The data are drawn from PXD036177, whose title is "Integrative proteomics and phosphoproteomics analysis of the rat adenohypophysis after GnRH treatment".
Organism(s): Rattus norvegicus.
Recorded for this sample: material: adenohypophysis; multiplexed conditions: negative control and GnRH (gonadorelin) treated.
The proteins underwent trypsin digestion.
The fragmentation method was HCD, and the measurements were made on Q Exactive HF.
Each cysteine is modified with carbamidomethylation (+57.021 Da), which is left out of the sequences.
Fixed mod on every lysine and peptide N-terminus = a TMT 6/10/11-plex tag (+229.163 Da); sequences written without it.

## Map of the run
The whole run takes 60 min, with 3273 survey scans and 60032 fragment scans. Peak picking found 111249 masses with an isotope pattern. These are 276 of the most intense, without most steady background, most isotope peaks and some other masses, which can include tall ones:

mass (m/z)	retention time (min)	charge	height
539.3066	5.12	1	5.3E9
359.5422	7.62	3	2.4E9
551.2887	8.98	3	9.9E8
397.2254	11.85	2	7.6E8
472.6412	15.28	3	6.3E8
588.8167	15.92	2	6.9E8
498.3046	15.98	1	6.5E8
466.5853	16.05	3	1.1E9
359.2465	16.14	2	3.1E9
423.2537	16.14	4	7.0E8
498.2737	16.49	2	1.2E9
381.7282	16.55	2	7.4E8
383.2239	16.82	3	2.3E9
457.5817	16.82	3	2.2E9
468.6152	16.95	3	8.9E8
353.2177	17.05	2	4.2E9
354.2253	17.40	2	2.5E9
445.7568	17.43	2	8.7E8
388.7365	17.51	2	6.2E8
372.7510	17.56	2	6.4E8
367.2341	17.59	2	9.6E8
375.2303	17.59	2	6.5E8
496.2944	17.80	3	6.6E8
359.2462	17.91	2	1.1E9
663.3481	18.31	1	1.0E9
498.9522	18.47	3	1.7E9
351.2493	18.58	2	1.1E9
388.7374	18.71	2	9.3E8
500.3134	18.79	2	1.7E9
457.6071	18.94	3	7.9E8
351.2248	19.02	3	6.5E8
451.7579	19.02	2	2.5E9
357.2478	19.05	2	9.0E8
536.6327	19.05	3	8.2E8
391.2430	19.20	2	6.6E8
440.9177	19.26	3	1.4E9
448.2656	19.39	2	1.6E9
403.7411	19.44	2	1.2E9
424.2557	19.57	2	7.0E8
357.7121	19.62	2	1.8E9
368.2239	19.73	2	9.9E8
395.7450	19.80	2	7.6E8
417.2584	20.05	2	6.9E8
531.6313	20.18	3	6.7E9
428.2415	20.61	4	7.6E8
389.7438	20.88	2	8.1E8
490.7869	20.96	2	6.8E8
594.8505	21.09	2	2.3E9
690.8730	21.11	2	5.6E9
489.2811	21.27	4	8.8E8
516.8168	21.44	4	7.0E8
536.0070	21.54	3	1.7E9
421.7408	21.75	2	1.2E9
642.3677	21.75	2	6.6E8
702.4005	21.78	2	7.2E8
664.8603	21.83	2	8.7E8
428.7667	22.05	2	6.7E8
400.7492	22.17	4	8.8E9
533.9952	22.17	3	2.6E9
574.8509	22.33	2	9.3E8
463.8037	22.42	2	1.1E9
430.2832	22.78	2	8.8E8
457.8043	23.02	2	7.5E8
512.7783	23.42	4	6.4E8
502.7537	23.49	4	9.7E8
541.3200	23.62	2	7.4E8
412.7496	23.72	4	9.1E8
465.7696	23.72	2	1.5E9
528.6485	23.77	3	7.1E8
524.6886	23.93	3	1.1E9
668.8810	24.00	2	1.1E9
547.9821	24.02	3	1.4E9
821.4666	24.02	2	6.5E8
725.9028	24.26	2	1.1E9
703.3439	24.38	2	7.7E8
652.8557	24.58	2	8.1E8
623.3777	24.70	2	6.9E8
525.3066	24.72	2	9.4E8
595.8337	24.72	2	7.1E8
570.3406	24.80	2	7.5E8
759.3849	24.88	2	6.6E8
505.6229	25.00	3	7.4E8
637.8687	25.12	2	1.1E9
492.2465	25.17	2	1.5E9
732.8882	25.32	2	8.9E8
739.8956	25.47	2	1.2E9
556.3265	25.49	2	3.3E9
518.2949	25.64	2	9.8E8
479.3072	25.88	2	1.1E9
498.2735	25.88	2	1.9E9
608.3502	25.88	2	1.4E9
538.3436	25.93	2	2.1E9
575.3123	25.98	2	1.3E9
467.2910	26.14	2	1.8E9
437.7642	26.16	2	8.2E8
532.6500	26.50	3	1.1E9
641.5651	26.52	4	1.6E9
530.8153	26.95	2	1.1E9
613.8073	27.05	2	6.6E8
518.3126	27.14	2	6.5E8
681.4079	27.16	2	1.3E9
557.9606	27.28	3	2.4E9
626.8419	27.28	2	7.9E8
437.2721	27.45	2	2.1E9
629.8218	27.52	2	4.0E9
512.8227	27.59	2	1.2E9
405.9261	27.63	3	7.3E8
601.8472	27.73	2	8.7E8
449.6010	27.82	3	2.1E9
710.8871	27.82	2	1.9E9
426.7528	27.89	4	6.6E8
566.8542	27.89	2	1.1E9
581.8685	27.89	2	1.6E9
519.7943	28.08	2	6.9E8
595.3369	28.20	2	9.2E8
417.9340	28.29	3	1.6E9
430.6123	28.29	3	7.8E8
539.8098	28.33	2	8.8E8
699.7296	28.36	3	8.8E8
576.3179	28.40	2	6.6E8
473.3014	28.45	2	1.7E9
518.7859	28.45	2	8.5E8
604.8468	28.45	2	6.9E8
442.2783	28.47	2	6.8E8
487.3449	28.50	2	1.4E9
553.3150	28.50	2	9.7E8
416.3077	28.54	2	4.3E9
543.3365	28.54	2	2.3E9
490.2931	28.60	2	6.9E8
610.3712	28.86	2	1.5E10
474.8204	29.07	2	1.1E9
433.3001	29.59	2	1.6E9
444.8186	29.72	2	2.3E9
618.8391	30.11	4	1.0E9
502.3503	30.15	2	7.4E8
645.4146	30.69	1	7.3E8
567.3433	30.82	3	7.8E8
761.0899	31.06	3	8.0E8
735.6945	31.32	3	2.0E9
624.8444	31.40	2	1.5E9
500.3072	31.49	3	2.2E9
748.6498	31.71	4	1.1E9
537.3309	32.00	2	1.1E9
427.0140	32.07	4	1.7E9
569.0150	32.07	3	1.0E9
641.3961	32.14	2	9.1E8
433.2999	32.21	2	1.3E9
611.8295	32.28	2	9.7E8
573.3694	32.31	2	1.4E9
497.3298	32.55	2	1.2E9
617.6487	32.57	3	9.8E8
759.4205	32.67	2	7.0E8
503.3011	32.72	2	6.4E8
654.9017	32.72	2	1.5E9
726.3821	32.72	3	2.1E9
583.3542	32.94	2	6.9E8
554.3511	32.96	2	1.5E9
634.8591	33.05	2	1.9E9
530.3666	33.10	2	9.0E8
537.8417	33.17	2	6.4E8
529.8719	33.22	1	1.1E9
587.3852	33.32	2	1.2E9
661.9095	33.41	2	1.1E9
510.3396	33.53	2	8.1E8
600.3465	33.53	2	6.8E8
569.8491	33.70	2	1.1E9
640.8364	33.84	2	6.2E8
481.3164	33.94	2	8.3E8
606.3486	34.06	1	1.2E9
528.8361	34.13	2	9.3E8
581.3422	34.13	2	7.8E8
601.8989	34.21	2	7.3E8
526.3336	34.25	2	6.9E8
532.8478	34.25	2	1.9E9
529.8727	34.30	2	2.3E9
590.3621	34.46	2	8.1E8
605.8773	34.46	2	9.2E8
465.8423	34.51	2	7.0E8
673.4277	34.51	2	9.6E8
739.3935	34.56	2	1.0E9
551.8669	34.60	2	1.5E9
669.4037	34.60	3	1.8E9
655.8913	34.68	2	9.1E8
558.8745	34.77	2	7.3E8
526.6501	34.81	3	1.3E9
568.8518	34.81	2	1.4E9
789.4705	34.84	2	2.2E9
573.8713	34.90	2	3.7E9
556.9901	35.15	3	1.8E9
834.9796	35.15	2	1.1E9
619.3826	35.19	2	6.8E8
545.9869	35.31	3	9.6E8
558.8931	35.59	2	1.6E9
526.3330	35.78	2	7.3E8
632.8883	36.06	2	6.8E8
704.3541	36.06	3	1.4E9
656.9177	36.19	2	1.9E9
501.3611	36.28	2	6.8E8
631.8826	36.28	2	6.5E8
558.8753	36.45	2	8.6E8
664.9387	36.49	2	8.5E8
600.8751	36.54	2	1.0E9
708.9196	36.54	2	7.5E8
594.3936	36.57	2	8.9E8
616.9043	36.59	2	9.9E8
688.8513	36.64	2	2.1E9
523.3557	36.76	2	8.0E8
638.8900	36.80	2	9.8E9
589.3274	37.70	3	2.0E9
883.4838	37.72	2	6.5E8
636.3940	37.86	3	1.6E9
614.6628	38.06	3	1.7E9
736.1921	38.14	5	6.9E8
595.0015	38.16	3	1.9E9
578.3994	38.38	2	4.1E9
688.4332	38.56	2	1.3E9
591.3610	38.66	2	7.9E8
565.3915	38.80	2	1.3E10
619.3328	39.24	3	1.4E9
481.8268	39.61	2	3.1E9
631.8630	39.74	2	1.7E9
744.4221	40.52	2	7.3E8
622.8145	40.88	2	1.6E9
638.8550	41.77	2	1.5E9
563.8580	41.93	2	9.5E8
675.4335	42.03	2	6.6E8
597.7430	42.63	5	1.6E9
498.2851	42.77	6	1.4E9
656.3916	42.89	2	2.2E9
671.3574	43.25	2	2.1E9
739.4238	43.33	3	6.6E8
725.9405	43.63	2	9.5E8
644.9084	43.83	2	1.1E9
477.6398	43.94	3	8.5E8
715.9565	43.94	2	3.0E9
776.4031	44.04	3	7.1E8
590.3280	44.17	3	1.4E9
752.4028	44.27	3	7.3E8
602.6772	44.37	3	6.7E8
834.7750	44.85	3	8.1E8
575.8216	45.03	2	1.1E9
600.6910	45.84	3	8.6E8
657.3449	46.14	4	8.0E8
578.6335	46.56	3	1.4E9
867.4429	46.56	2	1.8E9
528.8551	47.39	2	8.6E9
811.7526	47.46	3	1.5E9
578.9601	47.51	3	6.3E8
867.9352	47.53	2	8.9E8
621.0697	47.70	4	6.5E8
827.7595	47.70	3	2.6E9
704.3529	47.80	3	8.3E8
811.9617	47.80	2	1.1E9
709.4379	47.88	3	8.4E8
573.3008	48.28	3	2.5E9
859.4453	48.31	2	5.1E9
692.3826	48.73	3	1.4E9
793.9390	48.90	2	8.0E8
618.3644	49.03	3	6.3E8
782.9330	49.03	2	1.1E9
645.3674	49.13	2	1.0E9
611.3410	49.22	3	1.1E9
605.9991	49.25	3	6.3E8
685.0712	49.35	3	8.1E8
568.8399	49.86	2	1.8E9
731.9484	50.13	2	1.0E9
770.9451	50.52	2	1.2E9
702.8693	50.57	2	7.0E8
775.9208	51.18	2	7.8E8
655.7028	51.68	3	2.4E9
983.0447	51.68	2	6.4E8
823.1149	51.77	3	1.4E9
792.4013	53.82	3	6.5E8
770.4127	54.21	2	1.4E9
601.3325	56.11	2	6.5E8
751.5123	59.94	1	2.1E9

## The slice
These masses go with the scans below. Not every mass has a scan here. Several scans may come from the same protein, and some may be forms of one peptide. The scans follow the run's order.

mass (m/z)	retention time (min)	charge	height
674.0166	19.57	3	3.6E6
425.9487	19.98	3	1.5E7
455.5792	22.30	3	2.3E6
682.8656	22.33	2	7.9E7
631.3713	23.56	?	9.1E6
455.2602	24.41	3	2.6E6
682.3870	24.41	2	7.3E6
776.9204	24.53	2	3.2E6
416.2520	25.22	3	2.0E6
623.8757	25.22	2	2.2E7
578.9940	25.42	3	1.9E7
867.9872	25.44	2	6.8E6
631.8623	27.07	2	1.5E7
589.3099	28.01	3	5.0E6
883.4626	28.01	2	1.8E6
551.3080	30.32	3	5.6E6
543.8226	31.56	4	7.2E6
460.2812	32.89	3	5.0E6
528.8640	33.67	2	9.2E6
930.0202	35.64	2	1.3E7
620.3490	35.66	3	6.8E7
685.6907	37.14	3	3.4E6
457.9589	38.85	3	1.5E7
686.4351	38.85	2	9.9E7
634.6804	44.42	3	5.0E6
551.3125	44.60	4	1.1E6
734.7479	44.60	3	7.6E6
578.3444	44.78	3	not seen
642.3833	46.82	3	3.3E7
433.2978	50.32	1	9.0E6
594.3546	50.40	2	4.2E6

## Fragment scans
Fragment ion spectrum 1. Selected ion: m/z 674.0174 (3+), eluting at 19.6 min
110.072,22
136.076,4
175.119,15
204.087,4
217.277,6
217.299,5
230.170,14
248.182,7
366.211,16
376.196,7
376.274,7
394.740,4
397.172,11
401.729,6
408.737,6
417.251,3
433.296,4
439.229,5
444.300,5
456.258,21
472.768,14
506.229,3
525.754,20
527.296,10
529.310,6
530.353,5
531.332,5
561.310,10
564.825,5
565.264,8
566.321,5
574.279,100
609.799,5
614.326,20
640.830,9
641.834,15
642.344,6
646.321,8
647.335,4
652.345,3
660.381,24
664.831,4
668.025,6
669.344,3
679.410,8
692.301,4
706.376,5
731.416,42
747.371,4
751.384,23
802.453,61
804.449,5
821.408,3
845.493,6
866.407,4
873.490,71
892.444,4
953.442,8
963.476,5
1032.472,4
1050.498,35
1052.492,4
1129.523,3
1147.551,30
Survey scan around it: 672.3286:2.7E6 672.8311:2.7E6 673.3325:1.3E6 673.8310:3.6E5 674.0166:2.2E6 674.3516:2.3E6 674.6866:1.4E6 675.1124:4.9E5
Sequence: TLSEAAAPPSDHSAPPSR, probability 99%
Source protein: Protein phosphatase 1 regulatory subunit (Ppp1r12c, A0A0G2K4R1)
Peak assignments:
110.072  immonium H
175.119  y1
230.170  whole tag
376.196  y7 2+
397.172  internal PPSD
439.229  y4-NH3
444.300  b2
456.258  y4
525.754  y10 2+
527.296  y5
531.332  b3
574.279  y11 2+
609.799  y12 2+
614.326  y6
660.381  b4
731.416  b5
747.371  b13 2+
751.384  y7
802.453  b6
845.493  a7
866.407  y8
873.490  b7
953.442  y9
1050.498  y10
1147.551  y11

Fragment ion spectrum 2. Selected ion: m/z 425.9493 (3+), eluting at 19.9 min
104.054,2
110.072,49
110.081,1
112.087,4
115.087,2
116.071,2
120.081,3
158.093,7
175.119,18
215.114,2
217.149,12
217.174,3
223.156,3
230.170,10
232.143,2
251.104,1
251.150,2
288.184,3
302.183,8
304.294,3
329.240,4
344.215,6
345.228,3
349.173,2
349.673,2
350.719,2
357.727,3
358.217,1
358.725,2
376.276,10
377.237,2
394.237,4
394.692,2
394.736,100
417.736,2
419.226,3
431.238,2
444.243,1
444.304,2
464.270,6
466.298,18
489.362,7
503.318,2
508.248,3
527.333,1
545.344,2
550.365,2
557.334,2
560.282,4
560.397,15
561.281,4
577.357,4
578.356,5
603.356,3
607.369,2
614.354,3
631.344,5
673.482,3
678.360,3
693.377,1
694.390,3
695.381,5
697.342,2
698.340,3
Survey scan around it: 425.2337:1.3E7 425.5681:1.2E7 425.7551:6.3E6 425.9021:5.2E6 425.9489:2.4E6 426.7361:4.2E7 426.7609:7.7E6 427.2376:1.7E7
Sequence: VHHLALK, probability 99%
Source protein: Protein GPR107 (Gpr107, D3ZWZ9)
Peak assignments:
110.072  immonium H
230.170  whole tag
302.183  b3 2+
329.240  b1
358.725  b4 2+
376.276  y1
394.237  b5 2+
466.298  b2
489.362  y2
560.397  y3
603.356  b3
673.482  y4
Probably co-isolated: FSLHEQQR [z=3] - y1 175.119, y3 431.238, b2 464.270, y4 560.282, b3 577.357, y5 697.342

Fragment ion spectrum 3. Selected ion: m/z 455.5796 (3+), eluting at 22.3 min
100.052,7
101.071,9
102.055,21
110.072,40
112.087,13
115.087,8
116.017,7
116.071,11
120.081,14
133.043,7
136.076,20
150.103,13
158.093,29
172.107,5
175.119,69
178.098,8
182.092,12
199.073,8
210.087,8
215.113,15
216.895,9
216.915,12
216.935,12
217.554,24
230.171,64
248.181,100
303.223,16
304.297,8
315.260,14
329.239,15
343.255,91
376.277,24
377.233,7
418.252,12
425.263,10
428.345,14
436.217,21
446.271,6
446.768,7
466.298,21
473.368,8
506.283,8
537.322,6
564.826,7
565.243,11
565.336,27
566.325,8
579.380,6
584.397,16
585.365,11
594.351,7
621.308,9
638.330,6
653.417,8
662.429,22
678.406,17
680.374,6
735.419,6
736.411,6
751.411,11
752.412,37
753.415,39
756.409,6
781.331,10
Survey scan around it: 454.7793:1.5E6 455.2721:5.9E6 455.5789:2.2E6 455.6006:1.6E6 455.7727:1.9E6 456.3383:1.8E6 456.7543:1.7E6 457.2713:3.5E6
Sequence: LLQSEESSSR, probability 90%
Source protein: Cytoskeleton-associated protein 4 (Ckap4, D3ZH41)
Peak assignments:
101.071  immonium Q
102.055  immonium E
112.087  immonium R-NH3
158.093  y1-NH3
175.119  y1
230.171  whole tag
315.260  a1
343.255  b1
428.345  a2
436.217  y4
584.397  b3
653.417  b4-H2O
781.331  y7

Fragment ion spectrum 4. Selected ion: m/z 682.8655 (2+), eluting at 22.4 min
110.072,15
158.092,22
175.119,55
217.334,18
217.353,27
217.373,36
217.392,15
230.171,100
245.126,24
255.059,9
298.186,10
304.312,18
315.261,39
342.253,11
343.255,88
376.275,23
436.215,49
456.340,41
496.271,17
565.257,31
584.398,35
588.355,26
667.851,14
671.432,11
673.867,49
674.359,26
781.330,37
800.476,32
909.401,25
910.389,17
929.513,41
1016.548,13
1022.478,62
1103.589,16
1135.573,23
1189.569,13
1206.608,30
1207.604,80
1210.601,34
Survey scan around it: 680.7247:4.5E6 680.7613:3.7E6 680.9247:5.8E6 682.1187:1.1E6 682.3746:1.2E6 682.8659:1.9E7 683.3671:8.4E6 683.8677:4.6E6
Same neutral mass as scan 3, in a different charge state and at about the same time. The peaks in common include that scan's b1, b3, y1, y4 and y7.
Sequence: LLQSEESSSR, probability 99%
Source protein: Cytoskeleton-associated protein 4 (Ckap4, D3ZH41)
Peak assignments:
158.092  y1-NH3
175.119  y1
230.171  whole tag
245.126  y2-NH3
315.261  a1
343.255  b1
436.215  y4
456.340  b2
565.257  y5
584.398  b3
671.432  b4
673.867  precursor-H2O 2+
674.359  precursor-NH3 2+
781.330  y7
800.476  b5
909.401  y8
929.513  b6
1016.548  b7
1022.478  y9
1103.589  b8

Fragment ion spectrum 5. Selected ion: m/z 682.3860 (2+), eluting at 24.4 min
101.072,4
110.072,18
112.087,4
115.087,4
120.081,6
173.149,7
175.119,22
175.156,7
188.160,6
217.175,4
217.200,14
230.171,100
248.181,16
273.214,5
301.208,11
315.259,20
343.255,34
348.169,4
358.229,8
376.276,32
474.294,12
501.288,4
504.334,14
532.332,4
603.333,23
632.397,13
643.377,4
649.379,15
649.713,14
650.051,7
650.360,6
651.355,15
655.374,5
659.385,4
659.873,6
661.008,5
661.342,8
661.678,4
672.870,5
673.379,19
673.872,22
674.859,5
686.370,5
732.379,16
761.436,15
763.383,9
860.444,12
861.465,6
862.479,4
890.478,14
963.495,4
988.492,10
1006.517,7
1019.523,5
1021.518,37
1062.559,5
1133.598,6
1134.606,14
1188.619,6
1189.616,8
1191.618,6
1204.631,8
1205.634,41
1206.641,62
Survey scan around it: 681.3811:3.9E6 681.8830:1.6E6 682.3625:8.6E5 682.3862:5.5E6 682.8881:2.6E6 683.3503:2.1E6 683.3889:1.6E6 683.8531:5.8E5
Sequence: IMEEQQK, probability 99%
Source protein: N-alpha-acetyltransferase 35, NatC auxiliary subunit (Naa35, Q6DKG0)
Peak assignments:
101.072  immonium Q
230.171  whole tag
315.259  a1
343.255  b1
376.276  y1
474.294  b2
504.334  y2
603.333  b3
632.397  y3
673.379  precursor-H2O 2+
673.872  precursor-NH3 2+
732.379  b4
761.436  y4
860.444  b5
890.478  y5
988.492  b6
1021.518  y6

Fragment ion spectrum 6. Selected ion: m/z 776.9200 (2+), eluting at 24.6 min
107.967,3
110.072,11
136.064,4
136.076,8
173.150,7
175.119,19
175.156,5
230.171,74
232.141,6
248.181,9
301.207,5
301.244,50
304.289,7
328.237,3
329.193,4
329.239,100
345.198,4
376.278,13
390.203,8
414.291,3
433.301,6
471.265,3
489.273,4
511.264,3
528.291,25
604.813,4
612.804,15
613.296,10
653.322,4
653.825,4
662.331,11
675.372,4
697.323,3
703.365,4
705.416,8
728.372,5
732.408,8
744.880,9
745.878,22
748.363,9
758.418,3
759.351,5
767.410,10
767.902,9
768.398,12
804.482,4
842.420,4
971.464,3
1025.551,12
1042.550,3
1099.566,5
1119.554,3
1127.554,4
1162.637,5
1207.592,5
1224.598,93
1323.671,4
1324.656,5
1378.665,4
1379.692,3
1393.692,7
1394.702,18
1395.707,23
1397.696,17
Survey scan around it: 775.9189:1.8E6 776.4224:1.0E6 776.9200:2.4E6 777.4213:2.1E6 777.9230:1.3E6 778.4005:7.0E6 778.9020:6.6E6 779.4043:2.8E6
Sequence: VPGVENAEGPAQR, probability 99%
Source protein: Protein phosphatase 1 regulatory subunit (Ppp1r12c, A0A0G2K4R1)
Peak assignments:
175.119  y1
230.171  whole tag
301.244  a1
329.239  b1
471.265  y4
511.264  y5-NH3
528.291  y5
612.804  y12 2+
728.372  y7
768.398  precursor-NH3 2+
842.420  y8
971.464  y9
1025.551  b8
1127.554  y11
1207.592  y12-NH3
1224.598  y12

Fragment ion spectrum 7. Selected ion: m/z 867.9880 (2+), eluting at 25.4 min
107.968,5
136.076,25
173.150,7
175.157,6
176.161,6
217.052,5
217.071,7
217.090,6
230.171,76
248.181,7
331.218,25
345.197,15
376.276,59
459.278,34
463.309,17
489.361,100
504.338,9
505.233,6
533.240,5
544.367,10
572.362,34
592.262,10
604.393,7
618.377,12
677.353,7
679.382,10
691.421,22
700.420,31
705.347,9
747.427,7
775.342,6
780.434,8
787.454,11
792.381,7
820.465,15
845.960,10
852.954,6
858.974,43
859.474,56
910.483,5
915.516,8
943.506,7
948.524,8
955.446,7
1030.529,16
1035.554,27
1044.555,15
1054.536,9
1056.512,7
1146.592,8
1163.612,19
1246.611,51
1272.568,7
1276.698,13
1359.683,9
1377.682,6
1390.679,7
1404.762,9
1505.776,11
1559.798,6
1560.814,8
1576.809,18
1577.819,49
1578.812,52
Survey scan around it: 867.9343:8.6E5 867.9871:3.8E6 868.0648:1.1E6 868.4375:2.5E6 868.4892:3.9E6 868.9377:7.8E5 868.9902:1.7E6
Sequence: TQIQSQESDLK, probability 99%
Source protein: Epidermal growth factor receptor substrate 15-like 1 (Eps15l1, A0A8I6A726)
Peak assignments:
230.171  whole tag
331.218  b1
376.276  y1
459.278  b2
489.361  y2
544.367  a3
572.362  b3
604.393  y3
691.421  y4
700.420  b4
787.454  b5
820.465  y5
858.974  precursor-H2O 2+
859.474  precursor-NH3 2+
915.516  b6
948.524  y6
1035.554  y7
1044.555  b7
1146.592  y8-NH3
1163.612  y8
1246.611  b9
1276.698  y9
1404.762  y10
Probably co-isolated: DCSLSYTSESK [z=2] - y2 463.309, b2 505.233, b3 592.262, y4 679.382, b4 705.347, y5 780.434, b5 792.381, b6 955.446, y7 1030.529, b9 1272.568, y10 1390.679

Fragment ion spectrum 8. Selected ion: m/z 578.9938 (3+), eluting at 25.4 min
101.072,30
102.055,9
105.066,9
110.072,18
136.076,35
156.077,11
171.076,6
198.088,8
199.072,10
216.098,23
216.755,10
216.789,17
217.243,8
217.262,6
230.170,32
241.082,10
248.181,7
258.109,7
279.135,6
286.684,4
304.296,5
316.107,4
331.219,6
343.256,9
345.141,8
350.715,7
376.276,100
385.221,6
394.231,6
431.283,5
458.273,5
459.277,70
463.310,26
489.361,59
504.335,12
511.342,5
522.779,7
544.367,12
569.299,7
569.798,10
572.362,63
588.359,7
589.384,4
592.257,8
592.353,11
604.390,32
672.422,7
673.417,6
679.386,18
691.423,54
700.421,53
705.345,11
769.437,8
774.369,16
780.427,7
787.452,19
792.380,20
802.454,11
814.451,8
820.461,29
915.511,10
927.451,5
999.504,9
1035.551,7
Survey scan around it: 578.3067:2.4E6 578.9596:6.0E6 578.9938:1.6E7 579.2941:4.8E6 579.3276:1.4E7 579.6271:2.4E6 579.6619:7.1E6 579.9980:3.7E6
The same neutral mass as scan 7, in a different charge state and at about the same time. Shared peaks include that scan's b5, b6, y1, y2, y3, y4, y5 and y7.
Sequence: TQIQSQESDLK, probability 99%
Source protein: Epidermal growth factor receptor substrate 15-like 1 (Eps15l1, A0A8I6A726)
Peak assignments:
101.072  immonium Q
102.055  immonium E
198.088  internal QS-H2O
216.098  internal QS
230.170  whole tag
258.109  internal QE
331.219  b1
345.141  internal SQE
376.276  y1
431.283  a2
459.277  b2
489.361  y2
544.367  a3
572.362  b3
604.390  y3
672.422  a4
691.423  y4
700.421  b4
769.437  b5-H2O
787.452  b5
802.454  y5-H2O
820.461  y5
915.511  b6
1035.551  y7

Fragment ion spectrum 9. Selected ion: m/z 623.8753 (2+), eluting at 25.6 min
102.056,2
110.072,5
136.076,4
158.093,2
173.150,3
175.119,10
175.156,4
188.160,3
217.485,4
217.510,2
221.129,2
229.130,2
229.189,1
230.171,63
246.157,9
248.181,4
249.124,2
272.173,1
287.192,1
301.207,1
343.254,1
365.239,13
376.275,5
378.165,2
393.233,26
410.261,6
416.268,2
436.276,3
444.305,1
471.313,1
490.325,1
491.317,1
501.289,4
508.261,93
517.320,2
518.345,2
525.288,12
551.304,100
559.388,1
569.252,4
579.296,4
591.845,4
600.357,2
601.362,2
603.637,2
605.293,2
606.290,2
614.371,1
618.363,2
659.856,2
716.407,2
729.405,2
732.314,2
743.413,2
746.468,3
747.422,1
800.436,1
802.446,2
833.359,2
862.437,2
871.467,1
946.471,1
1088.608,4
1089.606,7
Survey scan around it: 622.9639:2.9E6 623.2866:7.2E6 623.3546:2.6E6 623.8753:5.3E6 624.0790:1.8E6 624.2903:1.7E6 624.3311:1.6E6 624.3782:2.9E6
Sequence: GVDVEAAK, probability 90%
Source protein: Protein phosphatase 1 regulatory subunit (Ppp1r12c, A0A0G2K4R1)
Peak assignments:
102.056  immonium E
230.171  whole tag
287.192  b1
376.275  y1
501.289  b3
518.345  y3
600.357  b4
729.405  b5
746.468  y5
800.436  b6
871.467  b7

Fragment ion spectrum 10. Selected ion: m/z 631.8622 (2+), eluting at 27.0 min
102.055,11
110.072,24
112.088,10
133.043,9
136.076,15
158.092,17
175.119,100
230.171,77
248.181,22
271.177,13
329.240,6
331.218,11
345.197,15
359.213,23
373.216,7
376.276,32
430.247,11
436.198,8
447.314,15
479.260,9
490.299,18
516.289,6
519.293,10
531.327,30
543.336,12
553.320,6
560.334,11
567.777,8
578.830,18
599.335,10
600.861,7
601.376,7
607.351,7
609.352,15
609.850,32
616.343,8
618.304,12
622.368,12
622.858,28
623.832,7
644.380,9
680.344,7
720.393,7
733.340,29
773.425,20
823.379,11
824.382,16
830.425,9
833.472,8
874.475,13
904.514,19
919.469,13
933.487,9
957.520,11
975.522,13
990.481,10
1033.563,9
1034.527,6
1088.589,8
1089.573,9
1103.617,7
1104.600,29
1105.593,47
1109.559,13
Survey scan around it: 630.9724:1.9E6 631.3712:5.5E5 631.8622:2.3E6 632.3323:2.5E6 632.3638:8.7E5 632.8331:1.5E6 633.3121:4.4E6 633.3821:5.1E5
Sequence: EALTETTLR, probability 99%
Source protein: Protein phosphatase 1 regulatory subunit (Ppp1r12c, A0A0G2K4R1)
Peak assignments:
102.055  immonium E
112.088  immonium R-NH3
158.092  y1-NH3
175.119  y1
230.171  whole tag
271.177  y2-NH3
331.218  a1
359.213  b1
430.247  b2
490.299  y4
543.336  b3
622.858  precursor-H2O 2+
644.380  b4
720.393  y6
773.425  b5
833.472  y7
874.475  b6
904.514  y8
957.520  b7-H2O
975.522  b7

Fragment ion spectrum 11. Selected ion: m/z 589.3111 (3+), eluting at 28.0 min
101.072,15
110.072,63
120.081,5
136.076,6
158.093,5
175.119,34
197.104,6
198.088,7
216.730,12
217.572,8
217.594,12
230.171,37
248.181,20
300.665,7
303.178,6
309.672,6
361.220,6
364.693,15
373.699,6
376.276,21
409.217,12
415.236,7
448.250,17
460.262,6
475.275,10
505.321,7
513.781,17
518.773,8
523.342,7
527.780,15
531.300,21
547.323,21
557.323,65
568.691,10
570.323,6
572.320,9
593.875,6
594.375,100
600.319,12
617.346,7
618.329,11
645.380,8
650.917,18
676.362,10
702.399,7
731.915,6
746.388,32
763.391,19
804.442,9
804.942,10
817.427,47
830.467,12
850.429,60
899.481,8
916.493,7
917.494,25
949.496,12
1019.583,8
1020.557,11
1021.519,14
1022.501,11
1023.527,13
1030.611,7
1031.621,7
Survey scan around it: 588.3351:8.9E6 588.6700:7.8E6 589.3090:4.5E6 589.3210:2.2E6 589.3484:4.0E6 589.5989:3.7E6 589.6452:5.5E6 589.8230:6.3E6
Sequence: ETASQAVSSEVSSVR, probability 99%
Source protein: Protein phosphatase 4, regulatory subunit 2 (Ppp4r2, D4A8H5)
Peak assignments:
101.072  immonium Q
158.093  y1-NH3
175.119  y1
230.171  whole tag
361.220  y3
448.250  y4
460.262  b2
531.300  b3
547.323  y5
600.319  b4-H2O
618.329  b4
676.362  y6
746.388  b5
763.391  y7
817.427  b6
850.429  y8
916.493  b7
949.496  y9

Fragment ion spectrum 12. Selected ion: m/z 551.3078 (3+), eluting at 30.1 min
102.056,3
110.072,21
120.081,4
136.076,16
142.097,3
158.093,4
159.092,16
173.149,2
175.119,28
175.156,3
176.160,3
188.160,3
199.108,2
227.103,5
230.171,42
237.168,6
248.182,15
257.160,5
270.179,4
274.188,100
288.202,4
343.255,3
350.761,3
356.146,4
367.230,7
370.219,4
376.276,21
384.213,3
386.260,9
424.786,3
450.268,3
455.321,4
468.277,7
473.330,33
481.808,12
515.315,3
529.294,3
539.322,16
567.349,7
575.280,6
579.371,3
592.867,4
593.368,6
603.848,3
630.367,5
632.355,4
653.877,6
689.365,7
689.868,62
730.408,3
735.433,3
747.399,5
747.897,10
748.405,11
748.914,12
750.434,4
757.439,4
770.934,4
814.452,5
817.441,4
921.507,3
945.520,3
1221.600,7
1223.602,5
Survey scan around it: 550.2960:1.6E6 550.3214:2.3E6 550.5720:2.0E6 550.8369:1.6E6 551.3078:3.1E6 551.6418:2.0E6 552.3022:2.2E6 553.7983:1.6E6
Sequence: LKFDDEGDVR, probability 99%
Source protein: Protein phosphatase 4, regulatory subunit 2 (Ppp4r2, D4A8H5)
Peak assignments:
102.056  immonium E
120.081  immonium F
158.093  y1-NH3
175.119  y1
230.171  whole tag
257.160  y2-NH3
274.188  y2
343.255  b1
350.761  b2 2+
481.808  b4 2+
539.322  b5 2+
575.280  y5
603.848  b6 2+
632.355  b7 2+
689.868  b8 2+

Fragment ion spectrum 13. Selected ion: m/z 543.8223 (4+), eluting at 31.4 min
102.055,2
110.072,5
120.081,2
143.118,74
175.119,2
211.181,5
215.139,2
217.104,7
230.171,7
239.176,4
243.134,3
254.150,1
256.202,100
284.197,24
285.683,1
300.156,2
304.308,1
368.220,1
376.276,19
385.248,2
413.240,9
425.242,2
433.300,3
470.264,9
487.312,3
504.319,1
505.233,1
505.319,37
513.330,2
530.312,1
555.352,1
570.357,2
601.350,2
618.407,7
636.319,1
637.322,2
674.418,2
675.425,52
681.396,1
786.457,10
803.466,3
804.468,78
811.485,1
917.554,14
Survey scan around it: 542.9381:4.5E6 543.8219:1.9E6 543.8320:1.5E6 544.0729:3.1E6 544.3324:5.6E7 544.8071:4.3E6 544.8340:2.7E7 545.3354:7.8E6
Sequence: ATQAPLHSVVQQLHGK, probability 90%
Source protein: Ribosomal protein S6 kinase alpha-1 (Rps6ka1, Q63531)
Peak assignments:
110.072  immonium H
230.171  whole tag
285.683  y3 2+
376.276  y1
433.300  y2
530.312  b3
570.357  y3
601.350  b4
681.396  b11 2+
786.457  y12 2+
811.485  b6

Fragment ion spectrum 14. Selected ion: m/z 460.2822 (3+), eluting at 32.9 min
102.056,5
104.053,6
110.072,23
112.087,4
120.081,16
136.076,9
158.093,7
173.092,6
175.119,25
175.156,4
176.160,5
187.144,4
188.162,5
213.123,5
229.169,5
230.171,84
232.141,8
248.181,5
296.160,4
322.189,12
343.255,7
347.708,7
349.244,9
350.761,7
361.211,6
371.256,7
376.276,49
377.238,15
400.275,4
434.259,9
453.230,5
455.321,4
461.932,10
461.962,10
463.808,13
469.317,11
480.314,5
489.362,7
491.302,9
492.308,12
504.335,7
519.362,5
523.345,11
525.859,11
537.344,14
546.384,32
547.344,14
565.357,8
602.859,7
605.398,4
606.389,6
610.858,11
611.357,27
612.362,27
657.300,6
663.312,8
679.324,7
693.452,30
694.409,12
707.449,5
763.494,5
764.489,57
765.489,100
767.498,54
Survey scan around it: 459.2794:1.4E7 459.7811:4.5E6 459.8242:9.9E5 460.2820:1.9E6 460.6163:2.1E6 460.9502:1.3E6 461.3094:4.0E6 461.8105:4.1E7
Sequence: LKPEFMR, probability 90%
Source protein: 1-phosphatidylinositol 4,5-bisphosphate phosphodiesterase beta-1 (Plcb1, P10687) (or a close relative)
Peak assignments:
102.056  immonium E
104.053  immonium M
112.087  immonium R-NH3
120.081  immonium F
158.093  y1-NH3
175.119  y1
230.171  whole tag
343.255  b1
350.761  b2 2+
453.230  y3
463.808  b4 2+
537.344  b5 2+
602.859  b6 2+
679.324  y5

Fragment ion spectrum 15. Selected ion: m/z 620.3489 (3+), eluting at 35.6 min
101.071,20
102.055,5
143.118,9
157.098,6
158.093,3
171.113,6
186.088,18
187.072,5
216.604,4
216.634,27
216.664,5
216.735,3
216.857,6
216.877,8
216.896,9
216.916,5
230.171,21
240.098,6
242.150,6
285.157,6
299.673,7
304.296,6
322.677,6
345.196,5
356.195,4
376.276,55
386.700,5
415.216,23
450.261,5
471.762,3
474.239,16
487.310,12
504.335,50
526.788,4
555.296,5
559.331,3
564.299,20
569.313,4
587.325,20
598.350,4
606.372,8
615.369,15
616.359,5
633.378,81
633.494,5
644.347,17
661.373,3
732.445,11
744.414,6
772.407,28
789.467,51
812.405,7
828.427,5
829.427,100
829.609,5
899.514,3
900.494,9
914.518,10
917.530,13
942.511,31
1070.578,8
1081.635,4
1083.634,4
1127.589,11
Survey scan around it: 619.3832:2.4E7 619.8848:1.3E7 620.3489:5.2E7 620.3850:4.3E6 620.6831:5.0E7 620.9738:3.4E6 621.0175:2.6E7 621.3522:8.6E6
Sequence: DELGQGLQGVEQK, probability 99%
Source protein: Cytoskeleton-associated protein 4 (Ckap4, D3ZH41)
Peak assignments:
101.071  immonium Q
102.055  immonium E
143.118  internal LG-CO
157.098  internal GV
158.093  internal GQ-CO
171.113  internal LG
186.088  internal GQ
230.171  whole tag
242.150  internal LQ
285.157  internal QGV
345.196  b1
356.195  internal LGQG
376.276  y1
450.261  y6-H2O 2+
474.239  b2
487.310  y2-NH3
504.335  y2
559.331  a3
569.313  b3-H2O
587.325  b3
615.369  y3-H2O
633.378  y3
644.347  b4
732.445  y4
744.414  a5
772.407  b5
789.467  y5
812.405  b6-NH3
829.427  b6
899.514  y6-H2O
900.494  y6-NH3
914.518  a7
917.530  y6
942.511  b7
1070.578  b8
1127.589  b9

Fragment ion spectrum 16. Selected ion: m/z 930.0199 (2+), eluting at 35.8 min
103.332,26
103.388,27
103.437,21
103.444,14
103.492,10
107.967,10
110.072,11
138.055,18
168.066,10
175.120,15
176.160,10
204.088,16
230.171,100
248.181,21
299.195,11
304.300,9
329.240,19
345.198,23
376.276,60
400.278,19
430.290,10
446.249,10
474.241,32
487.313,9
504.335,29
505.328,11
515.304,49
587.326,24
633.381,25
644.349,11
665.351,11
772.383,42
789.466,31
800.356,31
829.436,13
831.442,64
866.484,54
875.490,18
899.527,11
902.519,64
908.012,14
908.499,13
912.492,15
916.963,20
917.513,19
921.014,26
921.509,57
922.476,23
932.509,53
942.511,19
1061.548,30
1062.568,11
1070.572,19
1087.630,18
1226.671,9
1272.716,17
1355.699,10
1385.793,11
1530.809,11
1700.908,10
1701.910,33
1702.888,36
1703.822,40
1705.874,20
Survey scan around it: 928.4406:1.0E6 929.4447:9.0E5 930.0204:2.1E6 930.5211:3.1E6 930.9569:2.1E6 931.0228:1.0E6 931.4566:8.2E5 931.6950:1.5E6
The same neutral mass as scan 15, in a different charge state and at about the same time. Recurring here: that scan's b4, b6, b7, b8, y1, y2, y3 and y5.
Sequence: DELGQGLQGVEQK, probability 99%
Source protein: Cytoskeleton-associated protein 4 (Ckap4, D3ZH41)
Peak assignments:
230.171  whole tag
345.198  b1
376.276  y1
446.249  a2
474.241  b2
487.313  y2-NH3
504.335  y2
587.326  b3
633.381  y3
644.349  b4
789.466  y5
829.436  b6
899.527  y6-H2O
921.014  precursor-H2O 2+
921.509  precursor-NH3 2+
942.511  b7
1070.572  b8
1087.630  y8
1226.671  b10
1272.716  y10
1355.699  b11
1385.793  y11

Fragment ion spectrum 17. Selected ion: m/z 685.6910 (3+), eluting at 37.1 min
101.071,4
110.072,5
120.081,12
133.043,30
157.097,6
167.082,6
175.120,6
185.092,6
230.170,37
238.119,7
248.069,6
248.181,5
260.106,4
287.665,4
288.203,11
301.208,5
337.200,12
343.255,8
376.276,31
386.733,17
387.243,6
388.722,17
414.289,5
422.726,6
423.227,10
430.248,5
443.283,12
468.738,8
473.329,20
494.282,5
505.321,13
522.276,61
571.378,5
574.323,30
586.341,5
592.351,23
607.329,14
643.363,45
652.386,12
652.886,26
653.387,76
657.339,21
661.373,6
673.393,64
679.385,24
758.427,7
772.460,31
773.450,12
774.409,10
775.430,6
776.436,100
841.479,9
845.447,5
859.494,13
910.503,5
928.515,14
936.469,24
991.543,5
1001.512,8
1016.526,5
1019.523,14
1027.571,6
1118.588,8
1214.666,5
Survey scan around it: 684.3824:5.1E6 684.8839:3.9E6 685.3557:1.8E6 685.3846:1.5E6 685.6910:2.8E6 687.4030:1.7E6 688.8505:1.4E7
Sequence: NVMVVSCVCPSSEK selected as M+1, probability 99%
Source protein: Protein phosphatase 4, regulatory subunit 2 (Ppp4r2, D4A8H5)
Peak assignments:
133.043  immonium C(cam)
157.097  internal PS-CO
167.082  internal PS-H2O
185.092  internal PS
230.170  whole tag
248.069  internal SC
260.106  internal CV
376.276  y1
388.722  y5 2+
443.283  b2
468.738  y6 2+
505.321  y2
574.323  b3
592.351  y3
661.373  y4-H2O
673.393  b4
679.385  y4
758.427  y5-H2O
772.460  b5
776.436  y5
841.479  b6-H2O
859.494  b6
936.469  y6
1001.512  b7-H2O
1019.523  b7
1118.588  b8

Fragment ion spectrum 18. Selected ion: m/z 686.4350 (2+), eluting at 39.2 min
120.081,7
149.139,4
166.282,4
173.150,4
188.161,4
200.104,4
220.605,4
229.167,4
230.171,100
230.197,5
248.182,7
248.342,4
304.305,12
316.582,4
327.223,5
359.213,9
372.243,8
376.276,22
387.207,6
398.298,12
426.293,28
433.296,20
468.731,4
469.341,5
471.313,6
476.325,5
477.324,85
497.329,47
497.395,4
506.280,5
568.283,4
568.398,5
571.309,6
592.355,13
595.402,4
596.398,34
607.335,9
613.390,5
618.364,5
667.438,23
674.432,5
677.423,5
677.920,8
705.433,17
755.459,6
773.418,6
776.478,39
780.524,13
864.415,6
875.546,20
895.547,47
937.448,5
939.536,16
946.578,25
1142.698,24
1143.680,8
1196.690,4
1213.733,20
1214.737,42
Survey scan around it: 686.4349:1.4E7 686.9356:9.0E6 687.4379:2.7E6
Sequence: PVAVALDTK, probability 90%
Source protein: Pyruvate kinase PKM (Pkm, P11980)
Peak assignments:
230.171  whole tag
327.223  b1
376.276  y1
398.298  a2
426.293  b2
469.341  a3
477.324  y2
497.329  b3
592.355  y3
596.398  b4
667.438  b5
677.423  precursor-H2O 2+
677.920  precursor-NH3 2+
705.433  y4
776.478  y5
780.524  b6
875.546  y6
895.547  b7
946.578  y7

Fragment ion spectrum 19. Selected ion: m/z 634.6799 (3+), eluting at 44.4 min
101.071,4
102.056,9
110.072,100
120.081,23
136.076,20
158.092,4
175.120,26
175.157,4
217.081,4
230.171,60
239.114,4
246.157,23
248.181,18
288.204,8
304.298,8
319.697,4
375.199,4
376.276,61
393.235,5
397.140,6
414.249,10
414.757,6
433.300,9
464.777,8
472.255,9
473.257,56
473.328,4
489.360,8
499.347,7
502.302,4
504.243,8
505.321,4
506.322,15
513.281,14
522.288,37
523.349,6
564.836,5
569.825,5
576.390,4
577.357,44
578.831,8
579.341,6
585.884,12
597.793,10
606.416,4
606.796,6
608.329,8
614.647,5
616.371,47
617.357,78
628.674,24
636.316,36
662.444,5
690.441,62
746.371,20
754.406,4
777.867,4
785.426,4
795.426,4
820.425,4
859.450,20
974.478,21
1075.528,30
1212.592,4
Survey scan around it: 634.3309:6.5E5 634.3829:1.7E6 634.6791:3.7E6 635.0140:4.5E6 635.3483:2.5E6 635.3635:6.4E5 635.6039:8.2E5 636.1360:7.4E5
Sequence: YLALHTDLLEEEAR, probability 99%
Source protein: Splicing factor, suppressor of white-apricot homolog (Sfswap, D3ZTQ1)
Peak assignments:
102.056  immonium E
110.072  immonium H
136.076  immonium Y
158.092  y1-NH3
175.120  y1
217.081  internal TD
230.171  whole tag
239.114  internal HT
246.157  y2
375.199  y3
393.235  b1
414.249  b5 2+
464.777  b6 2+
504.243  y4
506.322  b2
513.281  b7-H2O 2+
522.288  b7 2+
569.825  b8-H2O 2+
577.357  b3
578.831  b8 2+
597.793  y10-H2O 2+
606.796  y10 2+
628.674  precursor-H2O 3+
662.444  a4
690.441  b4
746.371  y6
859.450  y7
974.478  y8
1075.528  y9
1212.592  y10

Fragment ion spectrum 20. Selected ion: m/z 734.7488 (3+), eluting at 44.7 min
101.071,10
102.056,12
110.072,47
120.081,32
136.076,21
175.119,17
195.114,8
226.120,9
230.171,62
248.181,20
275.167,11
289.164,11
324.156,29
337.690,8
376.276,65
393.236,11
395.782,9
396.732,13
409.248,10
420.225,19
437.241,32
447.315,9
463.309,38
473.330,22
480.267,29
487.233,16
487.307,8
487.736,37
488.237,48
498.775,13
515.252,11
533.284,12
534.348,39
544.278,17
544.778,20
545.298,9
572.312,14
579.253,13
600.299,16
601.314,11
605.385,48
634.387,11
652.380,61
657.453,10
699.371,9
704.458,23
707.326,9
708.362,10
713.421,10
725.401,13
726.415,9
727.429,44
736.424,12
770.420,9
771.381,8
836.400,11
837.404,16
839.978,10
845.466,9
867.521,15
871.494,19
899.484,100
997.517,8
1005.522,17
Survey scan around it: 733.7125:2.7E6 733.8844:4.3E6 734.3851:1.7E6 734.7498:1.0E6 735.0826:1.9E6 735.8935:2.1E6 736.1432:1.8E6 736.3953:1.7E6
Sequence: YSPPPQPPELYVAASK, probability 99%
Source protein: N-alpha-acetyltransferase 35, NatC auxiliary subunit (Naa35, Q6DKG0)
Peak assignments:
101.071  immonium Q
102.056  immonium E
136.076  immonium Y
230.171  whole tag
324.156  internal PPE
376.276  y1
393.236  b1
420.225  internal PPPQ
437.241  internal PPEL
463.309  y2
480.267  b2
534.348  y3
605.385  y4
652.380  y10 2+
699.371  internal PPELYV
704.458  y5
867.521  y6
871.494  a6
899.484  b6

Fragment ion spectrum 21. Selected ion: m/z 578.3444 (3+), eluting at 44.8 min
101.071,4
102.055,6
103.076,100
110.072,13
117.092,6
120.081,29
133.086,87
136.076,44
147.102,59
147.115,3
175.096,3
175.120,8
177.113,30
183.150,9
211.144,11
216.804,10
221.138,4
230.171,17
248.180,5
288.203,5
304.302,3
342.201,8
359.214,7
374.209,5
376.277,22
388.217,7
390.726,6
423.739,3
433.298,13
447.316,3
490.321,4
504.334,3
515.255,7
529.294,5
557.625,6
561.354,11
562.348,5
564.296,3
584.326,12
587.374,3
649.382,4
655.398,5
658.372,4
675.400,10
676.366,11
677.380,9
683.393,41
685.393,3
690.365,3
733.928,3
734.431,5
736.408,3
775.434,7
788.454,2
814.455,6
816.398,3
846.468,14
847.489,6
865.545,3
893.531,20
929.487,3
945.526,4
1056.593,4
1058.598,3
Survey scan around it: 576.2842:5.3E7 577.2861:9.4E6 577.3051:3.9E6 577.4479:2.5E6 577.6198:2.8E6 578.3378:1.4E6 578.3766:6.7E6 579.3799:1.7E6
Sequence: NANFVAVLNQGK, probability 99%
Source protein: ATP-binding cassette sub-family B member 10, mitochondrial (Abcb10, Q5FVL8)
Peak assignments:
101.071  immonium Q
120.081  immonium F
230.171  whole tag
376.277  y1
433.298  y2
529.294  b3
561.354  y3
658.372  y4-NH3
675.400  y4
676.366  b4
775.434  b5
846.468  b6

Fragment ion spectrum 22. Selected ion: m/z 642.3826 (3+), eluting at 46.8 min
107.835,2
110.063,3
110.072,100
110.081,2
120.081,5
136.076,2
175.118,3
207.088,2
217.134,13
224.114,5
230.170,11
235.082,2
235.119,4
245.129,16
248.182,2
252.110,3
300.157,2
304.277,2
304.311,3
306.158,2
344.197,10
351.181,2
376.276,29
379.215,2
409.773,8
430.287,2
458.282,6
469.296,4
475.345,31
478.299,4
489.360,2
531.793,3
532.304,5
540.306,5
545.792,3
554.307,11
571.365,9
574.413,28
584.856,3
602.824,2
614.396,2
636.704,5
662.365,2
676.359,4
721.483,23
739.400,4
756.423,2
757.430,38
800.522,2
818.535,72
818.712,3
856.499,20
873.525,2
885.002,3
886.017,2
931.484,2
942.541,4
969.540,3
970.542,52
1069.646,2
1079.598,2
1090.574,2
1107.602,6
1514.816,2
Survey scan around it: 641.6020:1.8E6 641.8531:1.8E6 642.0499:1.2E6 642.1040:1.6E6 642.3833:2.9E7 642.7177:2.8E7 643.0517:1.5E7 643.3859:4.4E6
Sequence: DILADVNHPFVVK, probability 99%
Source protein: Ribosomal protein S6 kinase alpha-1 (Rps6ka1, Q63531)
Peak assignments:
110.072  immonium H
120.081  immonium F
217.134  internal PF-CO
224.114  internal NH-CO
230.170  whole tag
235.119  internal HP
245.129  internal PF
252.110  internal NH
300.157  internal LAD
344.197  internal PFV
351.181  internal VNH
376.276  y1
409.773  y5 2+
430.287  a2
458.282  b2
475.345  y2
478.299  y6 2+
545.792  b8-NH3 2+
554.307  b8 2+
571.365  b3
574.413  y3
584.856  y8 2+
636.704  precursor-NH3 3+
676.359  b10 2+
721.483  y4
757.430  b5
818.535  y5
856.499  b6
942.541  a7
970.542  b7
1069.646  y7
1090.574  b8-NH3
1107.602  b8

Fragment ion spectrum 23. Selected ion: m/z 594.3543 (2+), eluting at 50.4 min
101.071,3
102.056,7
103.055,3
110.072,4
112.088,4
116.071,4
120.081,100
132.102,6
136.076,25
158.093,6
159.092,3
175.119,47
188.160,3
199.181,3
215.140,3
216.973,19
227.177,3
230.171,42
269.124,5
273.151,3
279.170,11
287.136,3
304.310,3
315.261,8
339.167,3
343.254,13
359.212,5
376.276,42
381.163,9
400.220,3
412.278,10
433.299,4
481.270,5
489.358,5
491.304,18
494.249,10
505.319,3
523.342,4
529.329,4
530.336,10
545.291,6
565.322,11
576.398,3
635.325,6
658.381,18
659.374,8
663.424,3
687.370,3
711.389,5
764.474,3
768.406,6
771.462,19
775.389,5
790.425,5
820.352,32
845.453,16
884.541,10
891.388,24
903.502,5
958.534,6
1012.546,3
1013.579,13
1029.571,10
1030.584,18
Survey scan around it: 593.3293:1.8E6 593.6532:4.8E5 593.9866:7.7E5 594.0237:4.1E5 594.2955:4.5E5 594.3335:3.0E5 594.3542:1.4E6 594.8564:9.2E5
Sequence: LWELLER, probability 99%
Source protein: ATP-binding cassette sub-family B member 10, mitochondrial (Abcb10, Q5FVL8)
Peak assignments:
102.056  immonium E
112.088  immonium R-NH3
158.093  y1-NH3
159.092  immonium W
175.119  y1
230.171  whole tag
287.136  y2-NH3
315.261  a1
343.254  b1
400.220  y3-NH3
529.329  b2
530.336  y4
658.381  b3
659.374  y5
771.462  b4
845.453  y6
884.541  b5
1013.579  b6

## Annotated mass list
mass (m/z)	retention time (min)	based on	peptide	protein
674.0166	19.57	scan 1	TLSEAAAPPSDHSAPPSR	Ppp1r12c
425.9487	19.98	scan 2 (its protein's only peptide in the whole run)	VHHLALK	Gpr107 (rests on one peptide)
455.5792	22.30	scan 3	LLQSEESSSR	Ckap4
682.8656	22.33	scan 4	LLQSEESSSR	Ckap4
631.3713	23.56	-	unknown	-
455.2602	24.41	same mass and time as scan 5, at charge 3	IMEEQQK	Naa35
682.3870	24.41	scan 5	IMEEQQK	Naa35
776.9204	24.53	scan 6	VPGVENAEGPAQR	Ppp1r12c
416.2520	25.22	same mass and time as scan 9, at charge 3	GVDVEAAK	Ppp1r12c
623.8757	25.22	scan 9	GVDVEAAK	Ppp1r12c
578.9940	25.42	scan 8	TQIQSQESDLK	Eps15l1
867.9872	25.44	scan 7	TQIQSQESDLK	Eps15l1
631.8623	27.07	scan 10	EALTETTLR	Ppp1r12c
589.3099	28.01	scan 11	ETASQAVSSEVSSVR	Ppp4r2
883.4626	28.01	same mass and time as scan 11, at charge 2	ETASQAVSSEVSSVR	Ppp4r2
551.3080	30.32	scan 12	LKFDDEGDVR	Ppp4r2
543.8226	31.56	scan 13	ATQAPLHSVVQQLHGK	Rps6ka1
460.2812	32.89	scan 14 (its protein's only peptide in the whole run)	LKPEFMR	Plcb1 (or a close relative) (rests on one peptide)
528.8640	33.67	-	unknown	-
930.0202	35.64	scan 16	DELGQGLQGVEQK	Ckap4
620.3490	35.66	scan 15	DELGQGLQGVEQK	Ckap4
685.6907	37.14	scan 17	NVMVVSCVCPSSEK selected as M+1	Ppp4r2
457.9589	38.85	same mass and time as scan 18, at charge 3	PVAVALDTK	Pkm
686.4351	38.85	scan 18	PVAVALDTK	Pkm
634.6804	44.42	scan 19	YLALHTDLLEEEAR	Sfswap
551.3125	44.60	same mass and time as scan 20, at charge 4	YSPPPQPPELYVAASK	Naa35
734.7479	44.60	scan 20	YSPPPQPPELYVAASK	Naa35
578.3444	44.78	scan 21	NANFVAVLNQGK	Abcb10
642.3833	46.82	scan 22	DILADVNHPFVVK	Rps6ka1
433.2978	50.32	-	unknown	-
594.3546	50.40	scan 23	LWELLER	Abcb10

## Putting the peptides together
- Scans 1, 6, 9 and 10: 4 peptides of Protein phosphatase 1 regulatory subunit (Ppp1r12c, A0A0G2K4R1). These scans cover residues 195-202, 486-503, 598-610 and 701-709 of its 784 residues.
- Scans 3, 4, 15 and 16: 2 peptides of Cytoskeleton-associated protein 4 (Ckap4, D3ZH41). These scans cover residues 128-140 and 336-345 of its 575 residues.
- Scans 5 and 20: 2 peptides of N-alpha-acetyltransferase 35, NatC auxiliary subunit (Naa35, Q6DKG0). These scans cover residues 550-556 and 646-661 of its 725 residues.
- Scans 11, 12 and 17: 3 peptides of Protein phosphatase 4, regulatory subunit 2 (Ppp4r2, D4A8H5). These scans cover residues 128-141 and 248-272 of its 413 residues.
- Scans 13 and 22: 2 peptides of Ribosomal protein S6 kinase alpha-1 (Rps6ka1, Q63531). These scans cover residues 114-126 and 395-410 of its 735 residues.
- Scans 21 and 23: 2 peptides of ATP-binding cassette sub-family B member 10, mitochondrial (Abcb10, Q5FVL8). These scans cover residues 430-436 and 662-673 of its 715 residues.